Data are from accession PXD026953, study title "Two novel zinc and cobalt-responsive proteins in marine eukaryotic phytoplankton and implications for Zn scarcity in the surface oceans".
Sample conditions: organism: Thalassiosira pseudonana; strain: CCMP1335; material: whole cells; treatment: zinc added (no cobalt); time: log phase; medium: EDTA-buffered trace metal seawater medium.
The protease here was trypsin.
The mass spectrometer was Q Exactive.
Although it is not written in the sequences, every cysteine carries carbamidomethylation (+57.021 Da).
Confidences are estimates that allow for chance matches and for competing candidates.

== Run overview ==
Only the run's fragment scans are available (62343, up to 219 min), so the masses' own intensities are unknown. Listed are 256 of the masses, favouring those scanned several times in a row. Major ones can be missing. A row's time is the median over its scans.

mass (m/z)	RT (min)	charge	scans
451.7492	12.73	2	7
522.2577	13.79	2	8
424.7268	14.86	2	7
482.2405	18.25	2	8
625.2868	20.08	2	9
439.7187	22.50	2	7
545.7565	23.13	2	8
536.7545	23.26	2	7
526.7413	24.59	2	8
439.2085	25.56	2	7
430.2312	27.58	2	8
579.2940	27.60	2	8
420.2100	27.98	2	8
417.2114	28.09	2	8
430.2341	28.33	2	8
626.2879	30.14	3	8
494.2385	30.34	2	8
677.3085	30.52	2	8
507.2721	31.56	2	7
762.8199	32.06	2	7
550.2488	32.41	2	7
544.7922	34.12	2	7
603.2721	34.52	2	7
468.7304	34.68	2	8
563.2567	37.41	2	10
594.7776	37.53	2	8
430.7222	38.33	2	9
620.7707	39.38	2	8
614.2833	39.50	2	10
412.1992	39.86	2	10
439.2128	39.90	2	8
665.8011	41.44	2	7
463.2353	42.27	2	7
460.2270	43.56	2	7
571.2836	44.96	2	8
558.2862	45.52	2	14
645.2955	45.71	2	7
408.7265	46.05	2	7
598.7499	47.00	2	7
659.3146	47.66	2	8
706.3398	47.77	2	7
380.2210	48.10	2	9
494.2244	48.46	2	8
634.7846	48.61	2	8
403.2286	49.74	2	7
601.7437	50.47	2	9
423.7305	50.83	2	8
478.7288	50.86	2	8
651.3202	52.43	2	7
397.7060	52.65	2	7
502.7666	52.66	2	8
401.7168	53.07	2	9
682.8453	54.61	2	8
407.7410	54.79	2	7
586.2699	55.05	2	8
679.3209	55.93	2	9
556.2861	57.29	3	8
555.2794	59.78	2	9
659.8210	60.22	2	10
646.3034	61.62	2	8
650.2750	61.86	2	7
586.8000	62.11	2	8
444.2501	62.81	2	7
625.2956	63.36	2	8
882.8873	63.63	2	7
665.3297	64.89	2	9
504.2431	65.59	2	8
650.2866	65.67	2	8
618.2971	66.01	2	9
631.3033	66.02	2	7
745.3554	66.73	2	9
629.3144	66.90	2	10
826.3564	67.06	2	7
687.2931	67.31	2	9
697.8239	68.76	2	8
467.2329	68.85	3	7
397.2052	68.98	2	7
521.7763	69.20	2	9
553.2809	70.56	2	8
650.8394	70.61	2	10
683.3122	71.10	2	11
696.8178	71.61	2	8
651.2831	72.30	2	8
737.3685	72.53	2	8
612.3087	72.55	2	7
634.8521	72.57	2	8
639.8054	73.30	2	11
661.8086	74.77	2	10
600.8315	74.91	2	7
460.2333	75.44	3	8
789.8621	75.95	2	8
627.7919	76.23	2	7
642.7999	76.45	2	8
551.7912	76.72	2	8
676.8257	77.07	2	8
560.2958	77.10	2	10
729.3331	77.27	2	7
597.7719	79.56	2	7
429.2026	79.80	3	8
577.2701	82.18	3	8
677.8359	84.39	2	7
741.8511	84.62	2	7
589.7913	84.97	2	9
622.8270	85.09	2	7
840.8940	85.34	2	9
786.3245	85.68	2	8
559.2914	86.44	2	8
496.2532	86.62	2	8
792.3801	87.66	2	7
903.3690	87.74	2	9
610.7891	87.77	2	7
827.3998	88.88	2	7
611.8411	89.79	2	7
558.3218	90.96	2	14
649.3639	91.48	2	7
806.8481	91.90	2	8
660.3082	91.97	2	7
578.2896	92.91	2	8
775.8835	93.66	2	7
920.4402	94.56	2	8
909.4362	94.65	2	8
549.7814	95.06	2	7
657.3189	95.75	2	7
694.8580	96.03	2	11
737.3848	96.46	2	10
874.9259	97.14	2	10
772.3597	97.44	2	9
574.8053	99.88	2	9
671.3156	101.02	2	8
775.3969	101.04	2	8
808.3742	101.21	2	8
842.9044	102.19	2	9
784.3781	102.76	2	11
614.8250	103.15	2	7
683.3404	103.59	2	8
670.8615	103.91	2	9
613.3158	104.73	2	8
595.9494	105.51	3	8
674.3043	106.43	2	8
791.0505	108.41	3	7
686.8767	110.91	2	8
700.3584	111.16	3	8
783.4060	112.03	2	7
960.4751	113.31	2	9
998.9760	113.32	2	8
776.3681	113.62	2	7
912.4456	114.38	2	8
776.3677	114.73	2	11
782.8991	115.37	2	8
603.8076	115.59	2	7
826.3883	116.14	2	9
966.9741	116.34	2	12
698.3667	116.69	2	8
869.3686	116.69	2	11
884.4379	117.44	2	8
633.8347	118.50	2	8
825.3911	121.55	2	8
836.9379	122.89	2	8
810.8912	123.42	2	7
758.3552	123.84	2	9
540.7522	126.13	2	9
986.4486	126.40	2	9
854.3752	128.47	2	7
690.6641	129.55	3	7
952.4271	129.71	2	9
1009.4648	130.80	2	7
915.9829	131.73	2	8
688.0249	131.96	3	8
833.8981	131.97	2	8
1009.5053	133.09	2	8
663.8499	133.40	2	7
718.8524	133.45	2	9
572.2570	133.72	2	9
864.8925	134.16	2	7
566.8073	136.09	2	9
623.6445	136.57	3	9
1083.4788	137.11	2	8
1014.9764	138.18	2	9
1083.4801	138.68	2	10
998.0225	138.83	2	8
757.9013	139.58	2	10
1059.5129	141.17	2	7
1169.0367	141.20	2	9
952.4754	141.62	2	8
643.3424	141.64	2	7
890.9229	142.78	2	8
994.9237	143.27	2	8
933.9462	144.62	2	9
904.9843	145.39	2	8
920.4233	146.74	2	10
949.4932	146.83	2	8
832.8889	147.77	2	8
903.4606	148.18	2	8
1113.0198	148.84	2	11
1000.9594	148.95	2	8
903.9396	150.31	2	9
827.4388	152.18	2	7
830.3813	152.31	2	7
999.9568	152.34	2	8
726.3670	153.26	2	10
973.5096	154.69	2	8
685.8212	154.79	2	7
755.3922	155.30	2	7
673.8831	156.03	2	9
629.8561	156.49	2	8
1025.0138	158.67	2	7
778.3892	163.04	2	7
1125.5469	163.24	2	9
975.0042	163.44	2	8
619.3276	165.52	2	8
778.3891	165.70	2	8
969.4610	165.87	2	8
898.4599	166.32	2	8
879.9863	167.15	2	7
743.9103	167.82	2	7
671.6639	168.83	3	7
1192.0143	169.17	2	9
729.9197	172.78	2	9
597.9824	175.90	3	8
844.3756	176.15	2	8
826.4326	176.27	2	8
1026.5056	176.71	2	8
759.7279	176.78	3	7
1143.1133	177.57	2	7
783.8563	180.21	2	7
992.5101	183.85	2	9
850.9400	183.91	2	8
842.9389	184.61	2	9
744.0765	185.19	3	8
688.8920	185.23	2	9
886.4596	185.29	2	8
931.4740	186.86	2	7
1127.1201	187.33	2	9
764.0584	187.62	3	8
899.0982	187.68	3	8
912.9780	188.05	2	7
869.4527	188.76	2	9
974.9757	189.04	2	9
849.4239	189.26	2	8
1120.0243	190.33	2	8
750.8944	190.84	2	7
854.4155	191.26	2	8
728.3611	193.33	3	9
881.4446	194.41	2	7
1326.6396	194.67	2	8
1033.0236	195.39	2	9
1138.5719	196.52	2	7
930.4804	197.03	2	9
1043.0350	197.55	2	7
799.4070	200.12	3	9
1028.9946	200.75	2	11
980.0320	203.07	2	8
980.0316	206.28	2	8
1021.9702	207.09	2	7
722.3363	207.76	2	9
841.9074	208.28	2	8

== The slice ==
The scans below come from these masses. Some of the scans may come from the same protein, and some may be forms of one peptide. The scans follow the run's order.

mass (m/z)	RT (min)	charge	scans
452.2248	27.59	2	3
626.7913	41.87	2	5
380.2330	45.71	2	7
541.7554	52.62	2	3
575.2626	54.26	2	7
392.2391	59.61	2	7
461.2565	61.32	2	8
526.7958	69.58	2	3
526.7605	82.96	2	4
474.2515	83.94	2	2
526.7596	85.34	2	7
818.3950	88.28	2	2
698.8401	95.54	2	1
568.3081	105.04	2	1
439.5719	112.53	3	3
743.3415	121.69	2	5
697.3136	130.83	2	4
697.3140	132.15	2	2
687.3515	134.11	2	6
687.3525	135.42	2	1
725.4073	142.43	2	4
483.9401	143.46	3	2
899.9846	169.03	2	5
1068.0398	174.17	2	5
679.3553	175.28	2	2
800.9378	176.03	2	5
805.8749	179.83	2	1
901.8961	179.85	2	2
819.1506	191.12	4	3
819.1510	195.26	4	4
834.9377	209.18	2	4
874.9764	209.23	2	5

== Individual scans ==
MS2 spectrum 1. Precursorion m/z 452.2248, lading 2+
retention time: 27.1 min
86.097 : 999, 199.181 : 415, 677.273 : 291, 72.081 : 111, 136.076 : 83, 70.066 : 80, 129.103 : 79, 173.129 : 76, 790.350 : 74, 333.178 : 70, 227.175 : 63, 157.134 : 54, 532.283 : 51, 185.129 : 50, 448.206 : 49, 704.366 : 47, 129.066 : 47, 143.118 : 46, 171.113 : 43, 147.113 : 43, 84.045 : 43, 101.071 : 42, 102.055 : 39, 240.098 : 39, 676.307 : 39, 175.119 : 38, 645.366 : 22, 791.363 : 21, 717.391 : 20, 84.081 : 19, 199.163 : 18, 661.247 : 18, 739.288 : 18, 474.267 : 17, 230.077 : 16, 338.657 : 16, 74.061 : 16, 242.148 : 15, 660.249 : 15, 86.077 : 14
Likeliest peptide: LINDDGEK - near certain, 99%
Fragment annotation: 86.097 (immonium L/I) | 199.181 (a2) | 677.273 (y6) | 129.103 (y1-H2O) | 790.350 (y7) | 333.178 (y3) | 227.175 (b2) | 448.206 (y4) | 147.113 (y1) | 84.045 (immonium E-H2O) | 102.055 (immonium E) | 84.081 (immonium K-NH3) | 230.077 (int(ND)) | 660.249 (y6-NH3)

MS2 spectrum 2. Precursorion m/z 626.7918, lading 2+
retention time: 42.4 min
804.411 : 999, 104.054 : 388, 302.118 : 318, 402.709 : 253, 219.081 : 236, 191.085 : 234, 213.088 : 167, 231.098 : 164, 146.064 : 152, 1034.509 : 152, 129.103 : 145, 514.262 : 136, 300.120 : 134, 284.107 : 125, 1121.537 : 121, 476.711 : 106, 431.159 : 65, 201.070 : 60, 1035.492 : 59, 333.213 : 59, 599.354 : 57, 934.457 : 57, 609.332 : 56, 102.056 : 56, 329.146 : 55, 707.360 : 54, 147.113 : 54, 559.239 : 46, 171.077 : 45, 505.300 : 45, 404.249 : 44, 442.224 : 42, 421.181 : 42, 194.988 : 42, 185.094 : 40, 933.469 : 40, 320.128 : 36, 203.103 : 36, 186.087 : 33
Likeliest peptide: MSTEPSDTASVK - near certain, 99%
Fragment annotation: 804.411 (y8) | 104.054 (immonium M) | 302.118 (b3-H2O) | 402.709 (y8++) | 219.081 (b2) | 191.085 (a2) | 213.088 (int(TE-H2O)) | 231.098 (int(TE)) | 1034.509 (y10) | 129.103 (y1-H2O) | 300.120 (int(PSD)) | 1121.537 (y11) | 431.159 (b4-H2O) | 201.070 (b2-H2O) | 333.213 (y3) | 102.056 (immonium E) | 707.360 (y7) | 147.113 (y1) | 559.239 (int(PSDTAS)) | 505.300 (y5) | 404.249 (y4) | 185.094 (int(PS)) | 933.469 (y9) | 320.128 (b3) | 203.103 (int(TE-CO))

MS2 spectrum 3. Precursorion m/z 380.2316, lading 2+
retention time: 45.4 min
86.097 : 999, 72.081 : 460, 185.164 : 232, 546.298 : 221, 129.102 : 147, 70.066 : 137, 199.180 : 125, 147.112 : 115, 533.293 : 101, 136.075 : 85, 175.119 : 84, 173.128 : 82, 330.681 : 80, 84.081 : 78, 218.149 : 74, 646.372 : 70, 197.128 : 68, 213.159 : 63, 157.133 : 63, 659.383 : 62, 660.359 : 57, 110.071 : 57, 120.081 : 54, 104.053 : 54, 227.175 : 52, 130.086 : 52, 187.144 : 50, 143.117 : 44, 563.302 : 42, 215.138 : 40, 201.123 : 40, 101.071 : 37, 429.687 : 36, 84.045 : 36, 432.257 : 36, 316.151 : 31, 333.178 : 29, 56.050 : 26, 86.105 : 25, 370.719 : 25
Likeliest peptide: ILVTDAK - very likely, 85%
Fragment annotation: 86.097 (immonium L/I) | 72.081 (immonium V) | 185.164 (int(LV-CO)) | 129.102 (y1-H2O) | 199.180 (a2) | 147.112 (y1) | 533.293 (y5) | 84.081 (immonium K-NH3) | 218.149 (y2) | 646.372 (y6) | 213.159 (int(LV)) | 227.175 (b2) | 130.086 (y1-NH3) | 201.123 (y2-NH3) | 316.151 (y3-NH3) | 333.178 (y3)

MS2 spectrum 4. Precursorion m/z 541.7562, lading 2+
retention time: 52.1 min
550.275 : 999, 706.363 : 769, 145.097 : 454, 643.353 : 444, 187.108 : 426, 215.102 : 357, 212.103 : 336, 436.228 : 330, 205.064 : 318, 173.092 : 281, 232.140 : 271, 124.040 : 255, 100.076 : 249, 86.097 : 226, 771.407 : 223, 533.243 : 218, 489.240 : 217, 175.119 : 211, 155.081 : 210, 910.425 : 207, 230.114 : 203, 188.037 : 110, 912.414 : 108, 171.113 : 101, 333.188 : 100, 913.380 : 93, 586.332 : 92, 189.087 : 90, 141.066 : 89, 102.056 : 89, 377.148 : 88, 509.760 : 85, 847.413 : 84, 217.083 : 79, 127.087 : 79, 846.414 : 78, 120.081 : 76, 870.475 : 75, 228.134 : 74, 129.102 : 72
Likeliest peptide: unidentified

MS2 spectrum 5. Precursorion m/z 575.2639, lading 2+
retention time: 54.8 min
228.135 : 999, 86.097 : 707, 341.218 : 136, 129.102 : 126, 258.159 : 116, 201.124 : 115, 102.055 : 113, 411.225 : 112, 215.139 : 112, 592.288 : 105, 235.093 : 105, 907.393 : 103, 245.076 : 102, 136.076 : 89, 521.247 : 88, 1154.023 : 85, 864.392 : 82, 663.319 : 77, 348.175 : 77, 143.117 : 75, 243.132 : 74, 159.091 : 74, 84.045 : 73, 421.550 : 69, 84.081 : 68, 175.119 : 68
Likeliest peptide: ELDEAASCVR - near certain, 99%
Fragment annotation: 86.097 (immonium L/I) | 102.055 (a1) | 215.139 (a2) | 592.288 (y5) | 907.393 (y8) | 521.247 (y4) | 663.319 (y6) | 243.132 (b2) | 84.045 (immonium E-H2O) | 175.119 (y1)

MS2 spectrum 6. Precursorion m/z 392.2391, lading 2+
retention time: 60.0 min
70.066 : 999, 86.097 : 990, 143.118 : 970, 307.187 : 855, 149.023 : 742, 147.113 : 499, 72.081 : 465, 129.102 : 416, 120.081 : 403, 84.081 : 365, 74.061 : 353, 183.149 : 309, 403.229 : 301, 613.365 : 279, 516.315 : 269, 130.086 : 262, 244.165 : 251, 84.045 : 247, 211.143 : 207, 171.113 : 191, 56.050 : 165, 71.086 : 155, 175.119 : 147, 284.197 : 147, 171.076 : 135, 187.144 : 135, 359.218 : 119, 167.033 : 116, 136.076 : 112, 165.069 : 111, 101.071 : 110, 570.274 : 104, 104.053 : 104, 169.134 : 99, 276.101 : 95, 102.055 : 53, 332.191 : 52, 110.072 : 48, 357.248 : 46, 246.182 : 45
Likeliest peptide: GLPLANAK - very likely, 90%
Fragment annotation: 70.066 (immonium P) | 86.097 (immonium L/I) | 143.118 (a2) | 307.187 (y6++) | 147.113 (y1) | 129.102 (y1-H2O) | 84.081 (immonium K-NH3) | 183.149 (int(LP-CO)) | 403.229 (y4) | 613.365 (y6) | 516.315 (y5) | 130.086 (y1-NH3) | 211.143 (int(LP)) | 171.113 (b2) | 332.191 (y3)

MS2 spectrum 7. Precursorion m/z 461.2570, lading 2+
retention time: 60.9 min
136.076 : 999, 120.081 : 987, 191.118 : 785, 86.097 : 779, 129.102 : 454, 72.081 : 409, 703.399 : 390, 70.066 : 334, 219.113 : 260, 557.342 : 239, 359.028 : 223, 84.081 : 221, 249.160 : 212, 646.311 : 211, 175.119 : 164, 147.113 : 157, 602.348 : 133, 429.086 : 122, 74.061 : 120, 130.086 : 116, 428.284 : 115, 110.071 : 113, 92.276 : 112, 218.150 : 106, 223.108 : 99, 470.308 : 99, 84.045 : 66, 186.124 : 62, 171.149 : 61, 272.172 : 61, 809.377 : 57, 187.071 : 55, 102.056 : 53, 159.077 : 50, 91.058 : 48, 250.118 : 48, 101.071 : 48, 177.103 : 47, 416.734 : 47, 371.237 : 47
Likeliest peptide: AFTSSPIAK - near certain, 98%
Fragment annotation: 120.081 (immonium F) | 191.118 (a2) | 86.097 (immonium L/I) | 129.102 (y1-H2O) | 703.399 (y7) | 70.066 (immonium P) | 219.113 (b2) | 84.081 (immonium K-NH3) | 249.160 (y5-H2O++) | 147.113 (y1) | 602.348 (y6) | 74.061 (immonium T) | 130.086 (y1-NH3) | 428.284 (y4) | 218.150 (y2) | 416.734 (y8-H2O++)

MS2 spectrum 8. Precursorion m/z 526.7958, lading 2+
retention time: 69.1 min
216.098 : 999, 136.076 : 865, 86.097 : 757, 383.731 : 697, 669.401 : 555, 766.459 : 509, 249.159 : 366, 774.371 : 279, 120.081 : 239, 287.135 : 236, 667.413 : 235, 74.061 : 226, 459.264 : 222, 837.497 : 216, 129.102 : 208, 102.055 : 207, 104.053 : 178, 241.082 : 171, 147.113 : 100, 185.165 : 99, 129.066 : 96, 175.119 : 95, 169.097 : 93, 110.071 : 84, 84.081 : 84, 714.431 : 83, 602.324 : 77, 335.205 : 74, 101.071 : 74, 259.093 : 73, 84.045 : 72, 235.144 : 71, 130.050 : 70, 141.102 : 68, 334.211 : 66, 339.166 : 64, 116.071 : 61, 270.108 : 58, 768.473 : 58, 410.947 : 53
Likeliest peptide: TNAPPIGLNR - near certain, 99%
Fragment annotation: 216.098 (b2) | 86.097 (immonium L/I) | 383.731 (y7++) | 669.401 (y6) | 766.459 (y7) | 287.135 (b3) | 74.061 (a1) | 459.264 (y4) | 837.497 (y8) | 175.119 (y1) | 169.097 (int(AP)) | 335.205 (y6++) | 141.102 (int(AP-CO)) | 270.108 (b3-NH3)

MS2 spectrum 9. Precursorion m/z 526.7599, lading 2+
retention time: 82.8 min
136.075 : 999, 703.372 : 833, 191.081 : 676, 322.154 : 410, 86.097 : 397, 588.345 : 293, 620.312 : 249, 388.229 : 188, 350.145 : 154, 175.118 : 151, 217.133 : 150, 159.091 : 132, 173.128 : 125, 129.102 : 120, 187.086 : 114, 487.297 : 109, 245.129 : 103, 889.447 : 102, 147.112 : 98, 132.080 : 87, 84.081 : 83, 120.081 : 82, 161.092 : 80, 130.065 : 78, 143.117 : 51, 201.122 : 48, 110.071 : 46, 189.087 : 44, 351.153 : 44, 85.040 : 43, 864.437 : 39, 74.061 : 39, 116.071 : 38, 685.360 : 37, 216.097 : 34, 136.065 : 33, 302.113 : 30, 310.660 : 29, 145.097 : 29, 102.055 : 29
Likeliest peptide: YWDTVAAAR - near certain, 99%
Fragment annotation: 136.075 (immonium Y) | 703.372 (y7) | 322.154 (a2) | 588.345 (y6) | 388.229 (y4) | 350.145 (b2) | 175.118 (y1) | 159.091 (immonium W) | 173.128 (int(TV-CO)) | 487.297 (y5) | 889.447 (y8) | 201.122 (int(TV)) | 74.061 (immonium T) | 685.360 (y7-H2O) | 302.113 (int(WD))

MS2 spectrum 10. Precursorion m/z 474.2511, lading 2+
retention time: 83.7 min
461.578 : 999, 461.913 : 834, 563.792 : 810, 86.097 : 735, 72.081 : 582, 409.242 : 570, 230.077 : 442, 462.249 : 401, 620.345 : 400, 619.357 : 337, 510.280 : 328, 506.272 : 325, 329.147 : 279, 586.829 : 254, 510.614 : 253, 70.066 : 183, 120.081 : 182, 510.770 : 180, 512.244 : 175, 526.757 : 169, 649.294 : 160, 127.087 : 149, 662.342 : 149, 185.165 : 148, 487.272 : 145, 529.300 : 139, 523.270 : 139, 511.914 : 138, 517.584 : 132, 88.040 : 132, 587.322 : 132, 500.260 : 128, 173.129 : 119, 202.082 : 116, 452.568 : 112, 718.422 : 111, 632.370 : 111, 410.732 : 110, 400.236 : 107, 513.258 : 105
Likeliest peptide: NDVIFSPR - very likely, 90%
Fragment annotation: 86.097 (immonium L/I) | 72.081 (immonium V) | 230.077 (b2) | 619.357 (y5) | 506.272 (y4) | 329.147 (b3) | 70.066 (immonium P) | 120.081 (immonium F) | 88.040 (immonium D) | 202.082 (a2) | 718.422 (y6)

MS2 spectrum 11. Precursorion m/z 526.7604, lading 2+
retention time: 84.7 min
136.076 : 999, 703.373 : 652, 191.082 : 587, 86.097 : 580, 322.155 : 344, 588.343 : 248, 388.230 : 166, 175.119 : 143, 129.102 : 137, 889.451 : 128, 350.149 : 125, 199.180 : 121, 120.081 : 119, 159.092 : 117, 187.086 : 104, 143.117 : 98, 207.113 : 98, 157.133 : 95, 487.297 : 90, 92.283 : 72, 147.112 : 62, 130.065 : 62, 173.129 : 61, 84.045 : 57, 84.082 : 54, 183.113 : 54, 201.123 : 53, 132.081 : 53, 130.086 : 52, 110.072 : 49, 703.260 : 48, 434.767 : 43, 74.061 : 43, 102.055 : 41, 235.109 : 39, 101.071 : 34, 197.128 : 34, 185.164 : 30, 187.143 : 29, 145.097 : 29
The same precursor as scan 9, but 2 min later. Shared peaks include scan 9's b2, y1, y4, y5, y6, y7 and y8.
Likeliest peptide: YWDTVAAAR - near certain, 99%
Fragment annotation: 136.076 (immonium Y) | 703.373 (y7) | 322.155 (a2) | 588.343 (y6) | 388.230 (y4) | 175.119 (y1) | 889.451 (y8) | 350.149 (b2) | 159.092 (immonium W) | 487.297 (y5) | 173.129 (int(TV-CO)) | 183.113 (int(TV-H2O)) | 201.123 (int(TV)) | 74.061 (immonium T)

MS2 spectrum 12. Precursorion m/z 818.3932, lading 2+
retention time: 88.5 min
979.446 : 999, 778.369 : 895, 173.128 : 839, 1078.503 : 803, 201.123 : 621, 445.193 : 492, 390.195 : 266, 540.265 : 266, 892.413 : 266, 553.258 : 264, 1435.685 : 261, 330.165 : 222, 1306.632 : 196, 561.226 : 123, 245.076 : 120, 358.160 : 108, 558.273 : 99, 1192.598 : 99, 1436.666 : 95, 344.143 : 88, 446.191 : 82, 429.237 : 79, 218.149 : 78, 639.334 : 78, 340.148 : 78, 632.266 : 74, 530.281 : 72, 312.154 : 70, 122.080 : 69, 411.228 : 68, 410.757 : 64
Likeliest peptide: TVEDIVSNPQYGDAK - near certain, 99%
Fragment annotation: 979.446 (y9) | 778.369 (y7) | 173.128 (a2) | 1078.503 (y10) | 201.123 (b2) | 445.193 (b4) | 390.195 (y4) | 540.265 (b5-H2O) | 892.413 (y8) | 553.258 (y5) | 1435.685 (y13) | 330.165 (b3) | 1306.632 (y12) | 561.226 (int(PQYGD)) | 245.076 (int(ED)) | 358.160 (int(EDI)) | 558.273 (b5) | 344.143 (int(VED)) | 218.149 (y2) | 639.334 (b6-H2O) | 340.148 (int(EDI-H2O)) | 632.266 (int(PQYGDA)) | 530.281 (a5) | 312.154 (b3-H2O)

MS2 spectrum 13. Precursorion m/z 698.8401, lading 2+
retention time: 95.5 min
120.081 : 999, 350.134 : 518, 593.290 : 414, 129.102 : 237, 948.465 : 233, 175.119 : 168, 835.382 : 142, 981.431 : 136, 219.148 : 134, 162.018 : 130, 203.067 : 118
Likeliest peptide: SDFVLNQPGYEK - very likely, 90%
Fragment annotation: 120.081 (immonium F) | 350.134 (b3) | 593.290 (y5) | 129.102 (y1-H2O) | 948.465 (y8) | 835.382 (y7) | 203.067 (b2)

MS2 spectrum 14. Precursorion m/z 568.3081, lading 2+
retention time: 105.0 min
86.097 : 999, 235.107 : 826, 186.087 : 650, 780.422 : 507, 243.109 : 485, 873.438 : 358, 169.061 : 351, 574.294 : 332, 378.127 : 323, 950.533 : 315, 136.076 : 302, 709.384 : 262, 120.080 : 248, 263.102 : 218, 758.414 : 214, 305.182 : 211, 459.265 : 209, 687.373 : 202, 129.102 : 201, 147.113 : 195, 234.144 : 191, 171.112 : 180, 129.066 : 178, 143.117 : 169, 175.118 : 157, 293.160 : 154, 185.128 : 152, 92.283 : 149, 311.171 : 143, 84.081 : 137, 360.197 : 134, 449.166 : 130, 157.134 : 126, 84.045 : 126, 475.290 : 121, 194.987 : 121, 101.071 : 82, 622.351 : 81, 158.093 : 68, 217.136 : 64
Likeliest peptide: GQGIASFGLASK - near certain, 99%
Fragment annotation: 86.097 (immonium L/I) | 235.107 (int(SF)) | 186.087 (b2) | 780.422 (y8) | 243.109 (b3) | 169.061 (b2-NH3) | 950.533 (y10) | 709.384 (y7) | 120.080 (immonium F) | 305.182 (y3) | 129.102 (y1-H2O) | 147.113 (y1) | 234.144 (y2) | 171.112 (int(GI)) | 143.117 (int(GI-CO)) | 185.128 (int(IA)) | 84.081 (immonium K-NH3) | 157.134 (int(IA-CO)) | 84.045 (immonium Q-NH3) | 475.290 (y5) | 101.071 (immonium Q) | 622.351 (y6) | 158.093 (a2)
Probable second peptide in the scan: DFDALDVANR/2 at m/z 568.27, with 175.118 (y1) | 263.102 (b2) | 360.197 (y3) | 378.127 (b3) | 449.166 (b4) | 459.265 (y4) | 574.294 (y5) | 687.373 (y6) | 758.414 (y7) | 873.438 (y8)

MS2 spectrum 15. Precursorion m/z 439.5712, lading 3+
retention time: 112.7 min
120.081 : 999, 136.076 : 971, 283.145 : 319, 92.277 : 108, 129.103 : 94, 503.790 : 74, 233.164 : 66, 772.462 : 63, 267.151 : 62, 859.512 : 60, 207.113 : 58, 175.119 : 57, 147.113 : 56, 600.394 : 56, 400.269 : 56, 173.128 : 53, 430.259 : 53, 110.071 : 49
Likeliest peptide: YFFSTATVKPR - near certain, 99%
Fragment annotation: 120.081 (immonium F) | 136.076 (immonium Y) | 283.145 (a2) | 503.790 (y9++) | 772.462 (y7) | 859.512 (y8) | 175.119 (y1) | 600.394 (y5) | 400.269 (y3) | 430.259 (y8++)

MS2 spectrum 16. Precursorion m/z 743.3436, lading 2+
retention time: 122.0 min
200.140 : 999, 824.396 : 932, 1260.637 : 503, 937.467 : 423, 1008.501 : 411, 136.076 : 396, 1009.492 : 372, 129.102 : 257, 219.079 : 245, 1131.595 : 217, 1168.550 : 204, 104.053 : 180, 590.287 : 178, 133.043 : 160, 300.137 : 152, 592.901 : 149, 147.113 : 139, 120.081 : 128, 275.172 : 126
Likeliest peptide: MSVCAISFTENAR - near certain, 99%
Fragment annotation: 824.396 (y7) | 937.467 (y8) | 1008.501 (y9) | 219.079 (b2) | 1168.550 (y10) | 104.053 (immonium M) | 590.287 (y5) | 133.043 (immonium C(cam)) | 300.137 (b3-H2O) | 120.081 (immonium F)

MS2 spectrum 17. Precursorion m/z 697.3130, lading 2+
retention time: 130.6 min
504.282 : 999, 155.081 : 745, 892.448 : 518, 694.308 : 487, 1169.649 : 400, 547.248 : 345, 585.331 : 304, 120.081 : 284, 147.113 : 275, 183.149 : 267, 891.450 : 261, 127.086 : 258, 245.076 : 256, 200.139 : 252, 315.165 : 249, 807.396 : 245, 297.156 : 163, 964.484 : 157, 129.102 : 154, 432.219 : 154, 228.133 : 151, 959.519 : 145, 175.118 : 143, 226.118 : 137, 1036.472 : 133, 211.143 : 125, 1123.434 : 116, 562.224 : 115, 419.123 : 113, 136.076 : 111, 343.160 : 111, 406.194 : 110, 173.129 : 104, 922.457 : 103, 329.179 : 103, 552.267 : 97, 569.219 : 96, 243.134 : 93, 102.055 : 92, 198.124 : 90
Likeliest peptide: EDLNDLFDEQR - near certain, 99%
Fragment annotation: 694.308 (y5) | 547.248 (y4) | 120.081 (immonium F) | 245.076 (b2) | 807.396 (y6) | 432.219 (y3) | 175.118 (y1) | 1036.472 (y8) | 343.160 (int(DLN)) | 569.219 (b5-H2O) | 102.055 (a1)

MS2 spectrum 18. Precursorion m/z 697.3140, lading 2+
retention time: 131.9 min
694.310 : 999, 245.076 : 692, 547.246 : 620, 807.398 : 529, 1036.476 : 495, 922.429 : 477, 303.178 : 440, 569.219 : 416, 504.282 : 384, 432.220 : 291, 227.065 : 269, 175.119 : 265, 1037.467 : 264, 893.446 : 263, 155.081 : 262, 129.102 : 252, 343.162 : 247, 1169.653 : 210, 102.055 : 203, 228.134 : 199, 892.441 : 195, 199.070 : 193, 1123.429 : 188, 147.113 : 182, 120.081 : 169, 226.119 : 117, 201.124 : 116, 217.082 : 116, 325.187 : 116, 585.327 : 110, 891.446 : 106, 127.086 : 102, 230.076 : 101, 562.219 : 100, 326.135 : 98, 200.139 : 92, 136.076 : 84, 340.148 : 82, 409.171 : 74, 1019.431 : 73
Same precursor as scan 17. The peaks in common include that scan's b2, y1, y3, y4, y5, y6 and y8.
Likeliest peptide: EDLNDLFDEQR - near certain, 99%
Fragment annotation: 694.310 (y5) | 245.076 (b2) | 547.246 (y4) | 807.398 (y6) | 1036.476 (y8) | 922.429 (y7) | 303.178 (y2) | 569.219 (b5-H2O) | 432.220 (y3) | 227.065 (b2-H2O) | 175.119 (y1) | 343.162 (int(DLN)) | 102.055 (a1) | 228.134 (int(LN)) | 120.081 (immonium F) | 217.082 (a2) | 230.076 (int(ND)) | 200.139 (int(LN-CO)) | 340.148 (b3-H2O) | 1019.431 (y8-NH3)

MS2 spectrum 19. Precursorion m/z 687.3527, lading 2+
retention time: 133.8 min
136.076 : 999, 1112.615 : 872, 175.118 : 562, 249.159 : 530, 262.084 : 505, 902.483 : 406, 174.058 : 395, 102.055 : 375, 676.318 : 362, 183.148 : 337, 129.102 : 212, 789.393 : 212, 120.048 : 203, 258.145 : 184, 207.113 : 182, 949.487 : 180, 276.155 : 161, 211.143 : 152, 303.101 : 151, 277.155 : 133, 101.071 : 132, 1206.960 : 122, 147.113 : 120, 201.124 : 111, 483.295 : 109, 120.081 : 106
Likeliest peptide: GGM[Oxidation]PLLLGDLDEK - near certain, 99%
Fragment annotation: 1112.615 (y10) | 262.084 (b3) | 902.483 (y8) | 102.055 (immonium E) | 676.318 (y6) | 129.102 (y1-H2O) | 789.393 (y7) | 258.145 (y2-H2O) | 276.155 (y2) | 147.113 (y1)

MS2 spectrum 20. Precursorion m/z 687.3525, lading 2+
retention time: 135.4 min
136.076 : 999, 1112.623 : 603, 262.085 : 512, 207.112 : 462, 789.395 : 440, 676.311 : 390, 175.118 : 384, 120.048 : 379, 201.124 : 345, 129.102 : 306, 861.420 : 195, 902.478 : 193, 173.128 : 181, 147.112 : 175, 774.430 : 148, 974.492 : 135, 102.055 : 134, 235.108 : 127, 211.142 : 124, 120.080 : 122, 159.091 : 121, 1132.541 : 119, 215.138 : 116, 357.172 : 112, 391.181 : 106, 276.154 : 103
Same precursor as scan 19, but 2 min later. Shared peaks include that scan's b3, y1, y2, y6, y7, y8 and y10.
Likeliest peptide: GGM[Oxidation]PLLLGDLDEK - near certain, 99%
Fragment annotation: 1112.623 (y10) | 262.085 (b3) | 789.395 (y7) | 676.311 (y6) | 129.102 (y1-H2O) | 902.478 (y8) | 147.112 (y1) | 102.055 (immonium E) | 391.181 (y3) | 276.154 (y2)

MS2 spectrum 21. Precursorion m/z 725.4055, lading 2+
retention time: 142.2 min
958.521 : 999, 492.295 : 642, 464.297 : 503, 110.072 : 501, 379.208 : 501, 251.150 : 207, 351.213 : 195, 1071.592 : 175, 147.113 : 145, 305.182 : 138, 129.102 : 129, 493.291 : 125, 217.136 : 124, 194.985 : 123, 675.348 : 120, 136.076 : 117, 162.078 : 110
Likeliest peptide: AGIHLPGAISLDGTK - very likely, 90%
Fragment annotation: 958.521 (y10) | 492.295 (b5) | 464.297 (a5) | 110.072 (immonium H) | 379.208 (b4) | 251.150 (int(IH)) | 351.213 (a4) | 147.113 (y1) | 305.182 (y3) | 129.102 (y1-H2O)

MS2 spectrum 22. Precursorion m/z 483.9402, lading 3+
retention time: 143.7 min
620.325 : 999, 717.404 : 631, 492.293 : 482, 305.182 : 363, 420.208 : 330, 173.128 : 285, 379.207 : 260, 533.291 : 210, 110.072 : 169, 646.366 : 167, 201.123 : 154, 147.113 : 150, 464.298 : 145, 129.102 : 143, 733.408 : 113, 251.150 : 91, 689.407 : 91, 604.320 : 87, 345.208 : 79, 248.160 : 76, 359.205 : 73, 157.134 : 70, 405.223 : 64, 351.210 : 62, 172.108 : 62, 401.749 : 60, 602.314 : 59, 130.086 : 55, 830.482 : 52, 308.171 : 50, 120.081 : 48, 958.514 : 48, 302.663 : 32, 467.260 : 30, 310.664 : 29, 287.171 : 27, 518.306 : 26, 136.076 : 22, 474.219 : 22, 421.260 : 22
The same neutral mass as scan 21, in a different charge state, but 2 min later. The peaks in common include that scan's b4, b5, y1, y3 and y10.
Likeliest peptide: AGIHLPGAISLDGTK - near certain, 99%
Fragment annotation: 620.325 (y6) | 717.404 (b8) | 492.293 (b5) | 305.182 (y3) | 420.208 (y4) | 173.128 (int(IS-CO)) | 379.207 (b4) | 533.291 (y5) | 110.072 (immonium H) | 646.366 (b7) | 201.123 (int(IS)) | 147.113 (y1) | 464.298 (a5) | 129.102 (y1-H2O) | 733.408 (y7) | 251.150 (int(IH)) | 689.407 (a8) | 248.160 (y2) | 359.205 (b8++) | 405.223 (int(HLPG)) | 351.210 (a4) | 602.314 (y6-H2O) | 130.086 (y1-NH3) | 830.482 (b9) | 308.171 (int(GIH)) | 958.514 (y10) | 310.664 (y6++) | 287.171 (y3-H2O)

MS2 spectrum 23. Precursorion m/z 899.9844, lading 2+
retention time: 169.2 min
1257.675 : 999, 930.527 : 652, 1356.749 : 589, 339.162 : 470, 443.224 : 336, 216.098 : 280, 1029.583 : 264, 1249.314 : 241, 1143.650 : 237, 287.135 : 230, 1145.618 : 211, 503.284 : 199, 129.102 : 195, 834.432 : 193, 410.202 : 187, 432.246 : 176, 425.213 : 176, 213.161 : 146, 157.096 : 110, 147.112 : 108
Likeliest peptide: GVSQAVNNVNTVLADAVK - near certain, 99%
Fragment annotation: 1257.675 (y12) | 930.527 (y9) | 1356.749 (y13) | 443.224 (b5) | 216.098 (int(SQ)) | 1029.583 (y10) | 1143.650 (y11) | 287.135 (int(SQA)) | 503.284 (y5) | 129.102 (a2) | 432.246 (y4) | 425.213 (b5-H2O) | 213.161 (int(VL)) | 157.096 (b2) | 147.112 (y1)

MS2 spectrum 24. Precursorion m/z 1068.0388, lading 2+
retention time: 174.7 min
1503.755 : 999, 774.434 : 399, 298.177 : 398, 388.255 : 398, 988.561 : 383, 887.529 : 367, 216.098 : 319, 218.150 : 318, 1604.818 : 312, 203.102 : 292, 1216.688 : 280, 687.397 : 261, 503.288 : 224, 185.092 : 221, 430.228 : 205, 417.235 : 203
Likeliest peptide: TTITNTGDDDLTLSALDGLAK - near certain, 99%
Fragment annotation: 1503.755 (y15) | 774.434 (y8) | 298.177 (b3-H2O) | 388.255 (y4) | 988.561 (y10) | 887.529 (y9) | 216.098 (int(TN)) | 218.150 (y2) | 1604.818 (y16) | 203.102 (b2) | 1216.688 (y12) | 687.397 (y7) | 503.288 (y5) | 185.092 (b2-H2O) | 430.228 (int(TITN)) | 417.235 (b4)

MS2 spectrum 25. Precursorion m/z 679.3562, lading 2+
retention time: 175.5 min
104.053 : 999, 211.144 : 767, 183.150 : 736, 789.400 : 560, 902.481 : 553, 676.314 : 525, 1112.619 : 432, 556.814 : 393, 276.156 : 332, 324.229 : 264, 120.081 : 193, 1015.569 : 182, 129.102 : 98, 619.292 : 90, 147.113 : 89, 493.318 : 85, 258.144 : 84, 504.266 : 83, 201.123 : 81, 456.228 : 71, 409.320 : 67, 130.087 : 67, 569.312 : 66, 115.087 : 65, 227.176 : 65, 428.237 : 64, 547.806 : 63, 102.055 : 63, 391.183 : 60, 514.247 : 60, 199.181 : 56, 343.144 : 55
Compared with scan 20, the neutral mass is about 15.99 Da lighter. Shared peaks include that scan's y1, y2, y3, y6, y7, y8 and y10.
Likeliest peptide: GGMPLLLGDLDEK - near certain, 99%
Fragment annotation: 104.053 (immonium M) | 211.144 (int(PL)) | 183.150 (int(PL-CO)) | 789.400 (y7) | 902.481 (y8) | 676.314 (y6) | 1112.619 (y10) | 556.814 (y10++) | 276.156 (y2) | 324.229 (int(PLL)) | 1015.569 (y9) | 129.102 (y1-H2O) | 619.292 (y5) | 147.113 (y1) | 258.144 (y2-H2O) | 504.266 (y4) | 456.228 (b5) | 130.087 (y1-NH3) | 569.312 (b6) | 227.176 (int(LL)) | 547.806 (y10-H2O++) | 102.055 (immonium E) | 391.183 (y3) | 199.181 (int(LL-CO)) | 343.144 (b4)

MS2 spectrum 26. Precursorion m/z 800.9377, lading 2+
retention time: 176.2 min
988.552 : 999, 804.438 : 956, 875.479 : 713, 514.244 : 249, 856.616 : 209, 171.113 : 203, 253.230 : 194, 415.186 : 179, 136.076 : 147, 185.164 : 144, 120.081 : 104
Likeliest peptide: AVVDEVLAPAFLSNR - very likely, 90%
Fragment annotation: 988.552 (y9) | 804.438 (y7) | 875.479 (y8) | 514.244 (b5) | 171.113 (b2) | 120.081 (immonium F)

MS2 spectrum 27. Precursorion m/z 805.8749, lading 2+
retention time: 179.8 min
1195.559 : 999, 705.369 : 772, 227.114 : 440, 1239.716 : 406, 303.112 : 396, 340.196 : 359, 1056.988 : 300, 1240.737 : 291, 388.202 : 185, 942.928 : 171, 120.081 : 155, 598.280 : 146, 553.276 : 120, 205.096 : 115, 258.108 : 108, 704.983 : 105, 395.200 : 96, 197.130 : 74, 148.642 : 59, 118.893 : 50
Likeliest peptide: GGGMLPFMDPNVYGR - very likely, 90%
Fragment annotation: 1195.559 (y10) | 705.369 (y6) | 303.112 (b4) | 120.081 (immonium F) | 598.280 (y10++) | 395.200 (y3)

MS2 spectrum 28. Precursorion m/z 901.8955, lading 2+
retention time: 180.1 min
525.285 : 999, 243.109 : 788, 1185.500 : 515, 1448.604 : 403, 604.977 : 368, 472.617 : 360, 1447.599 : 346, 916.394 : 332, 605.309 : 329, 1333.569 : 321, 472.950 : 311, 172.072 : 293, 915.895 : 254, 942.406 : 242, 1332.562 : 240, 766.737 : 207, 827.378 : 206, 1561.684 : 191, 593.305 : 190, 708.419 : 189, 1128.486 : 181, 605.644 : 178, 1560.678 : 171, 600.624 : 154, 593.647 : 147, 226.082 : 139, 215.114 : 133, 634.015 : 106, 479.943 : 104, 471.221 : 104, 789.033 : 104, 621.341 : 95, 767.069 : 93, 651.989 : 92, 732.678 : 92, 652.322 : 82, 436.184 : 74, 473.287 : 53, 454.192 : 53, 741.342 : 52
Likeliest peptide: NGALDFGWDSFSEETK - near certain, 99%
Fragment annotation: 243.109 (b3) | 1185.500 (y10) | 1448.604 (y12 isotope) | 1447.599 (y12) | 1333.569 (y11 isotope) | 172.072 (b2) | 942.406 (y8) | 1332.562 (y11) | 827.378 (y7) | 1561.684 (y13 isotope) | 1128.486 (y9) | 1560.678 (y13) | 226.082 (b3-NH3) | 215.114 (a3) | 471.221 (b5) | 454.192 (b5-NH3)

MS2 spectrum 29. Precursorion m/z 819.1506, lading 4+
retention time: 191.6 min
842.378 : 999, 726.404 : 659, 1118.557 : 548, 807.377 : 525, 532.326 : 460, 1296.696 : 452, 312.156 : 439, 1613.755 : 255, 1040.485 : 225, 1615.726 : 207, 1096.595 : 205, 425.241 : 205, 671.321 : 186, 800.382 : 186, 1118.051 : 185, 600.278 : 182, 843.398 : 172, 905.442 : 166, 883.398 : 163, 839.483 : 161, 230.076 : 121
Likeliest peptide: HYADIAGNPTPDVLPVPCFNVINGGEHAGNK - toss-up, 60%
Fragment annotation: 842.378 (b8) | 807.377 (y15++) | 312.156 (int(PDV)) | 1613.755 (y15) | 1040.485 (b10) | 425.241 (int(PDVL)) | 671.321 (b6) | 600.278 (b5) | 905.442 (y17++) | 883.398 (y9)

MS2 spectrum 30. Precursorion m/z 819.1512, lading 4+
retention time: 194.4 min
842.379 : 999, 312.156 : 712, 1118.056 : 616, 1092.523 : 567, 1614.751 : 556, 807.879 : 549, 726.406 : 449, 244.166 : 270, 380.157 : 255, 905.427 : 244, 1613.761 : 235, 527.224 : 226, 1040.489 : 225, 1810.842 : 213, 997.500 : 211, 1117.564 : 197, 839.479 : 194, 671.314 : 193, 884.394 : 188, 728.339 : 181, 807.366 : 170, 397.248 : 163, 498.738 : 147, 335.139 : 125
Likeliest peptide: HYADIAGNPTPDVLPVPCFNVINGGEHAGNK - toss-up, 60%
Fragment annotation: 842.379 (b8) | 312.156 (int(PDV)) | 905.427 (y17++) | 1613.761 (y15) | 1040.489 (b10) | 1117.564 (y21++) | 671.314 (b6) | 728.339 (b7) | 807.366 (y15++) | 498.738 (y10++)

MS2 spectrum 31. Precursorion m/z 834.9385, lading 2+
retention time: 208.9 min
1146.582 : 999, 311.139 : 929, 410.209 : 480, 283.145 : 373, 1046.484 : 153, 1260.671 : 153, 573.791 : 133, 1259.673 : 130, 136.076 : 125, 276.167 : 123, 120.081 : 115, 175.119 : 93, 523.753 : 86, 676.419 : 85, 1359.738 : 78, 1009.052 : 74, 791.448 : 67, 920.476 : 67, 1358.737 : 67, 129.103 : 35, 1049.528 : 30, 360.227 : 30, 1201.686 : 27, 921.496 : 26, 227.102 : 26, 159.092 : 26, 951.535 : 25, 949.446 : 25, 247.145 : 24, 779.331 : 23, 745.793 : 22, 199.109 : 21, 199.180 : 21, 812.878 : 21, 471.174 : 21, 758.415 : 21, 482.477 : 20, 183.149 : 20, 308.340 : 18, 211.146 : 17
Likeliest peptide: YFVLPEEDFAALVR - near certain, 99%
Fragment annotation: 1146.582 (y10) | 311.139 (b2) | 410.209 (b3) | 283.145 (a2) | 1260.671 (y11 isotope) | 573.791 (y10++) | 1259.673 (y11) | 136.076 (immonium Y) | 120.081 (immonium F) | 175.119 (y1) | 676.419 (y6) | 1359.738 (y12 isotope) | 791.448 (y7) | 920.476 (y8) | 1358.737 (y12) | 1049.528 (y9) | 360.227 (int(FVL)) | 227.102 (int(PE)) | 247.145 (int(FV)) | 199.109 (int(PE-CO)) | 471.174 (int(PEED)) | 183.149 (int(LP-CO)) | 211.146 (int(LP))

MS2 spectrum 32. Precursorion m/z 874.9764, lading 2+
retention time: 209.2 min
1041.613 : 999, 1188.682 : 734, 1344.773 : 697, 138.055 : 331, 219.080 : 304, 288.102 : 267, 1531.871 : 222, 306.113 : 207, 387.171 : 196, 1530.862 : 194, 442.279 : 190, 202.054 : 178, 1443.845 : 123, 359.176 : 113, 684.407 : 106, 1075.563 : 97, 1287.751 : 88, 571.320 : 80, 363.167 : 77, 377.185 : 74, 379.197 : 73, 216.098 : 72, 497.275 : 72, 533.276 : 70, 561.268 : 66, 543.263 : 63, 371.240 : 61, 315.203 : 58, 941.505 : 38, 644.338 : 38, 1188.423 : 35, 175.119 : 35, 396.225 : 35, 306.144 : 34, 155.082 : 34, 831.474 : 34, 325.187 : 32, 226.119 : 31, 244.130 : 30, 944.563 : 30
Likeliest peptide: AM[Oxidation]SVGVFPLFLEAPVR - near certain, 99%
Fragment annotation: 1041.613 (y9) | 1188.682 (y10) | 1344.773 (y12) | 219.080 (b2) | 288.102 (b3-H2O) | 1531.871 (y14 isotope) | 306.113 (b3) | 387.171 (b4-H2O) | 1530.862 (y14) | 442.279 (y4) | 1443.845 (y13) | 684.407 (y6) | 1287.751 (y11) | 571.320 (y5) | 497.275 (b6-CH4SO) | 533.276 (a6) | 561.268 (b6) | 543.263 (b6-H2O) | 371.240 (y3) | 644.338 (b7-CH4SO) | 175.119 (y1) | 155.082 (b2-CH4SO) | 831.474 (y7) | 226.119 (int(SVG-H2O)) | 244.130 (int(SVG)) | 944.563 (y8)

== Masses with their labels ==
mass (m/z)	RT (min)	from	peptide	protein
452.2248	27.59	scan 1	LINDDGEK	Uncharacterized protein (B8C0M3)
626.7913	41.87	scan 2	MSTEPSDTASVK	Uncharacterized protein (B8C0M3)
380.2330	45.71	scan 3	ILVTDAK	-
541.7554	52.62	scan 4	unknown	-
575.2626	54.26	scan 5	ELDEAASCVR	MI domain-containing protein (B8CGN8)
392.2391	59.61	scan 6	GLPLANAK	Uncharacterized protein (B8C0M3)
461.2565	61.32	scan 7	AFTSSPIAK	Uncharacterized protein (B8C0M3)
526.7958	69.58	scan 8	TNAPPIGLNR	RL18
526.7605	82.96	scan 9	YWDTVAAAR	Uncharacterized protein (B8C0M3)
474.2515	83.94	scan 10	NDVIFSPR	Uncharacterized protein (B8C0M3)
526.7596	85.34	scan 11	YWDTVAAAR	Uncharacterized protein (B8C0M3)
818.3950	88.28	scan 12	TVEDIVSNPQYGDAK	Uncharacterized protein (B8C0M3)
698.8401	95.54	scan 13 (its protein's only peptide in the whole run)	SDFVLNQPGYEK	LEU2 (rests on one peptide)
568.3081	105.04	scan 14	GQGIASFGLASK	Uncharacterized protein (B8C0M3)
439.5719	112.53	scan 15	YFFSTATVKPR	Uncharacterized protein (B8C0M3)
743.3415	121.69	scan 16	MSVCAISFTENAR	RL18
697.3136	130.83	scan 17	EDLNDLFDEQR	Uncharacterized protein (B8C0M3)
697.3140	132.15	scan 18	EDLNDLFDEQR	Uncharacterized protein (B8C0M3)
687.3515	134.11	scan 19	GGM[Oxidation]PLLLGDLDEK	Uncharacterized protein (B8C0M3)
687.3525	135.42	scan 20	GGM[Oxidation]PLLLGDLDEK	Uncharacterized protein (B8C0M3)
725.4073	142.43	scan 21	AGIHLPGAISLDGTK	Lhcf5
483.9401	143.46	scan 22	AGIHLPGAISLDGTK	Lhcf5
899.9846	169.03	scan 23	GVSQAVNNVNTVLADAVK	ENO1
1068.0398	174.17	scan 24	TTITNTGDDDLTLSALDGLAK	Uncharacterized protein (B8C0M3)
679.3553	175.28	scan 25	GGMPLLLGDLDEK	Uncharacterized protein (B8C0M3)
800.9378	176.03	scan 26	AVVDEVLAPAFLSNR	MI domain-containing protein (B8CGN8)
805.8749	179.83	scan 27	GGGMLPFMDPNVYGR	Uncharacterized protein (B8C0M3)
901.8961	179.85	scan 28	NGALDFGWDSFSEETK	Lhcf5
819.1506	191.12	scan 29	HYADIAGNPTPDVLPVPCFNVINGGEHAGNK (uncertain)	ENO1, if the peptide is right
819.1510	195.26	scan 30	HYADIAGNPTPDVLPVPCFNVINGGEHAGNK (uncertain)	ENO1, if the peptide is right
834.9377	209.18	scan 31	YFVLPEEDFAALVR	Uncharacterized protein (B8C0M3)
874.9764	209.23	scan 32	AM[Oxidation]SVGVFPLFLEAPVR	Uncharacterized protein (B8C0M3)

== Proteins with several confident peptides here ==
- Scans 1, 2, 6, 7, 9, 10, 11, 12, 14, 15, 17, 18, 19, 20, 24, 25, 27, 31 and 32: 15 peptides of Uncharacterized protein (THAPSDRAFT_22483, B8C0M3, Thalassiosira pseudonana). These scans cover residues 224-234, 270-281, 372-385, 387-407, 446-457, 502-516, 605-617, 672-679, 818-828, 889-897, 1006-1014, 1093-1116, 1120-1127 and 1204-1218 of its 1373 residues.
- Scans 5 and 26: 2 peptides of MI domain-containing protein (THAPSDRAFT_264946, B8CGN8, Thalassiosira pseudonana). These scans cover residues 166-180 and 237-246 of its 345 residues.
- Scans 8 and 16: 2 peptides of RL18, ribosomal protein 18, 60S large ribosomal subunit (RL18, B5YMU6, Thalassiosira pseudonana). These scans cover residues 59-68 and 99-111 of its 192 residues.
- Scans 21, 22 and 28: 2 peptides of Fucoxanthin chlorophyll a/c protein 5 (Lhcf5, B8CEV5, Thalassiosira pseudonana). These scans cover residues 85-99 and 148-163 of its 200 residues.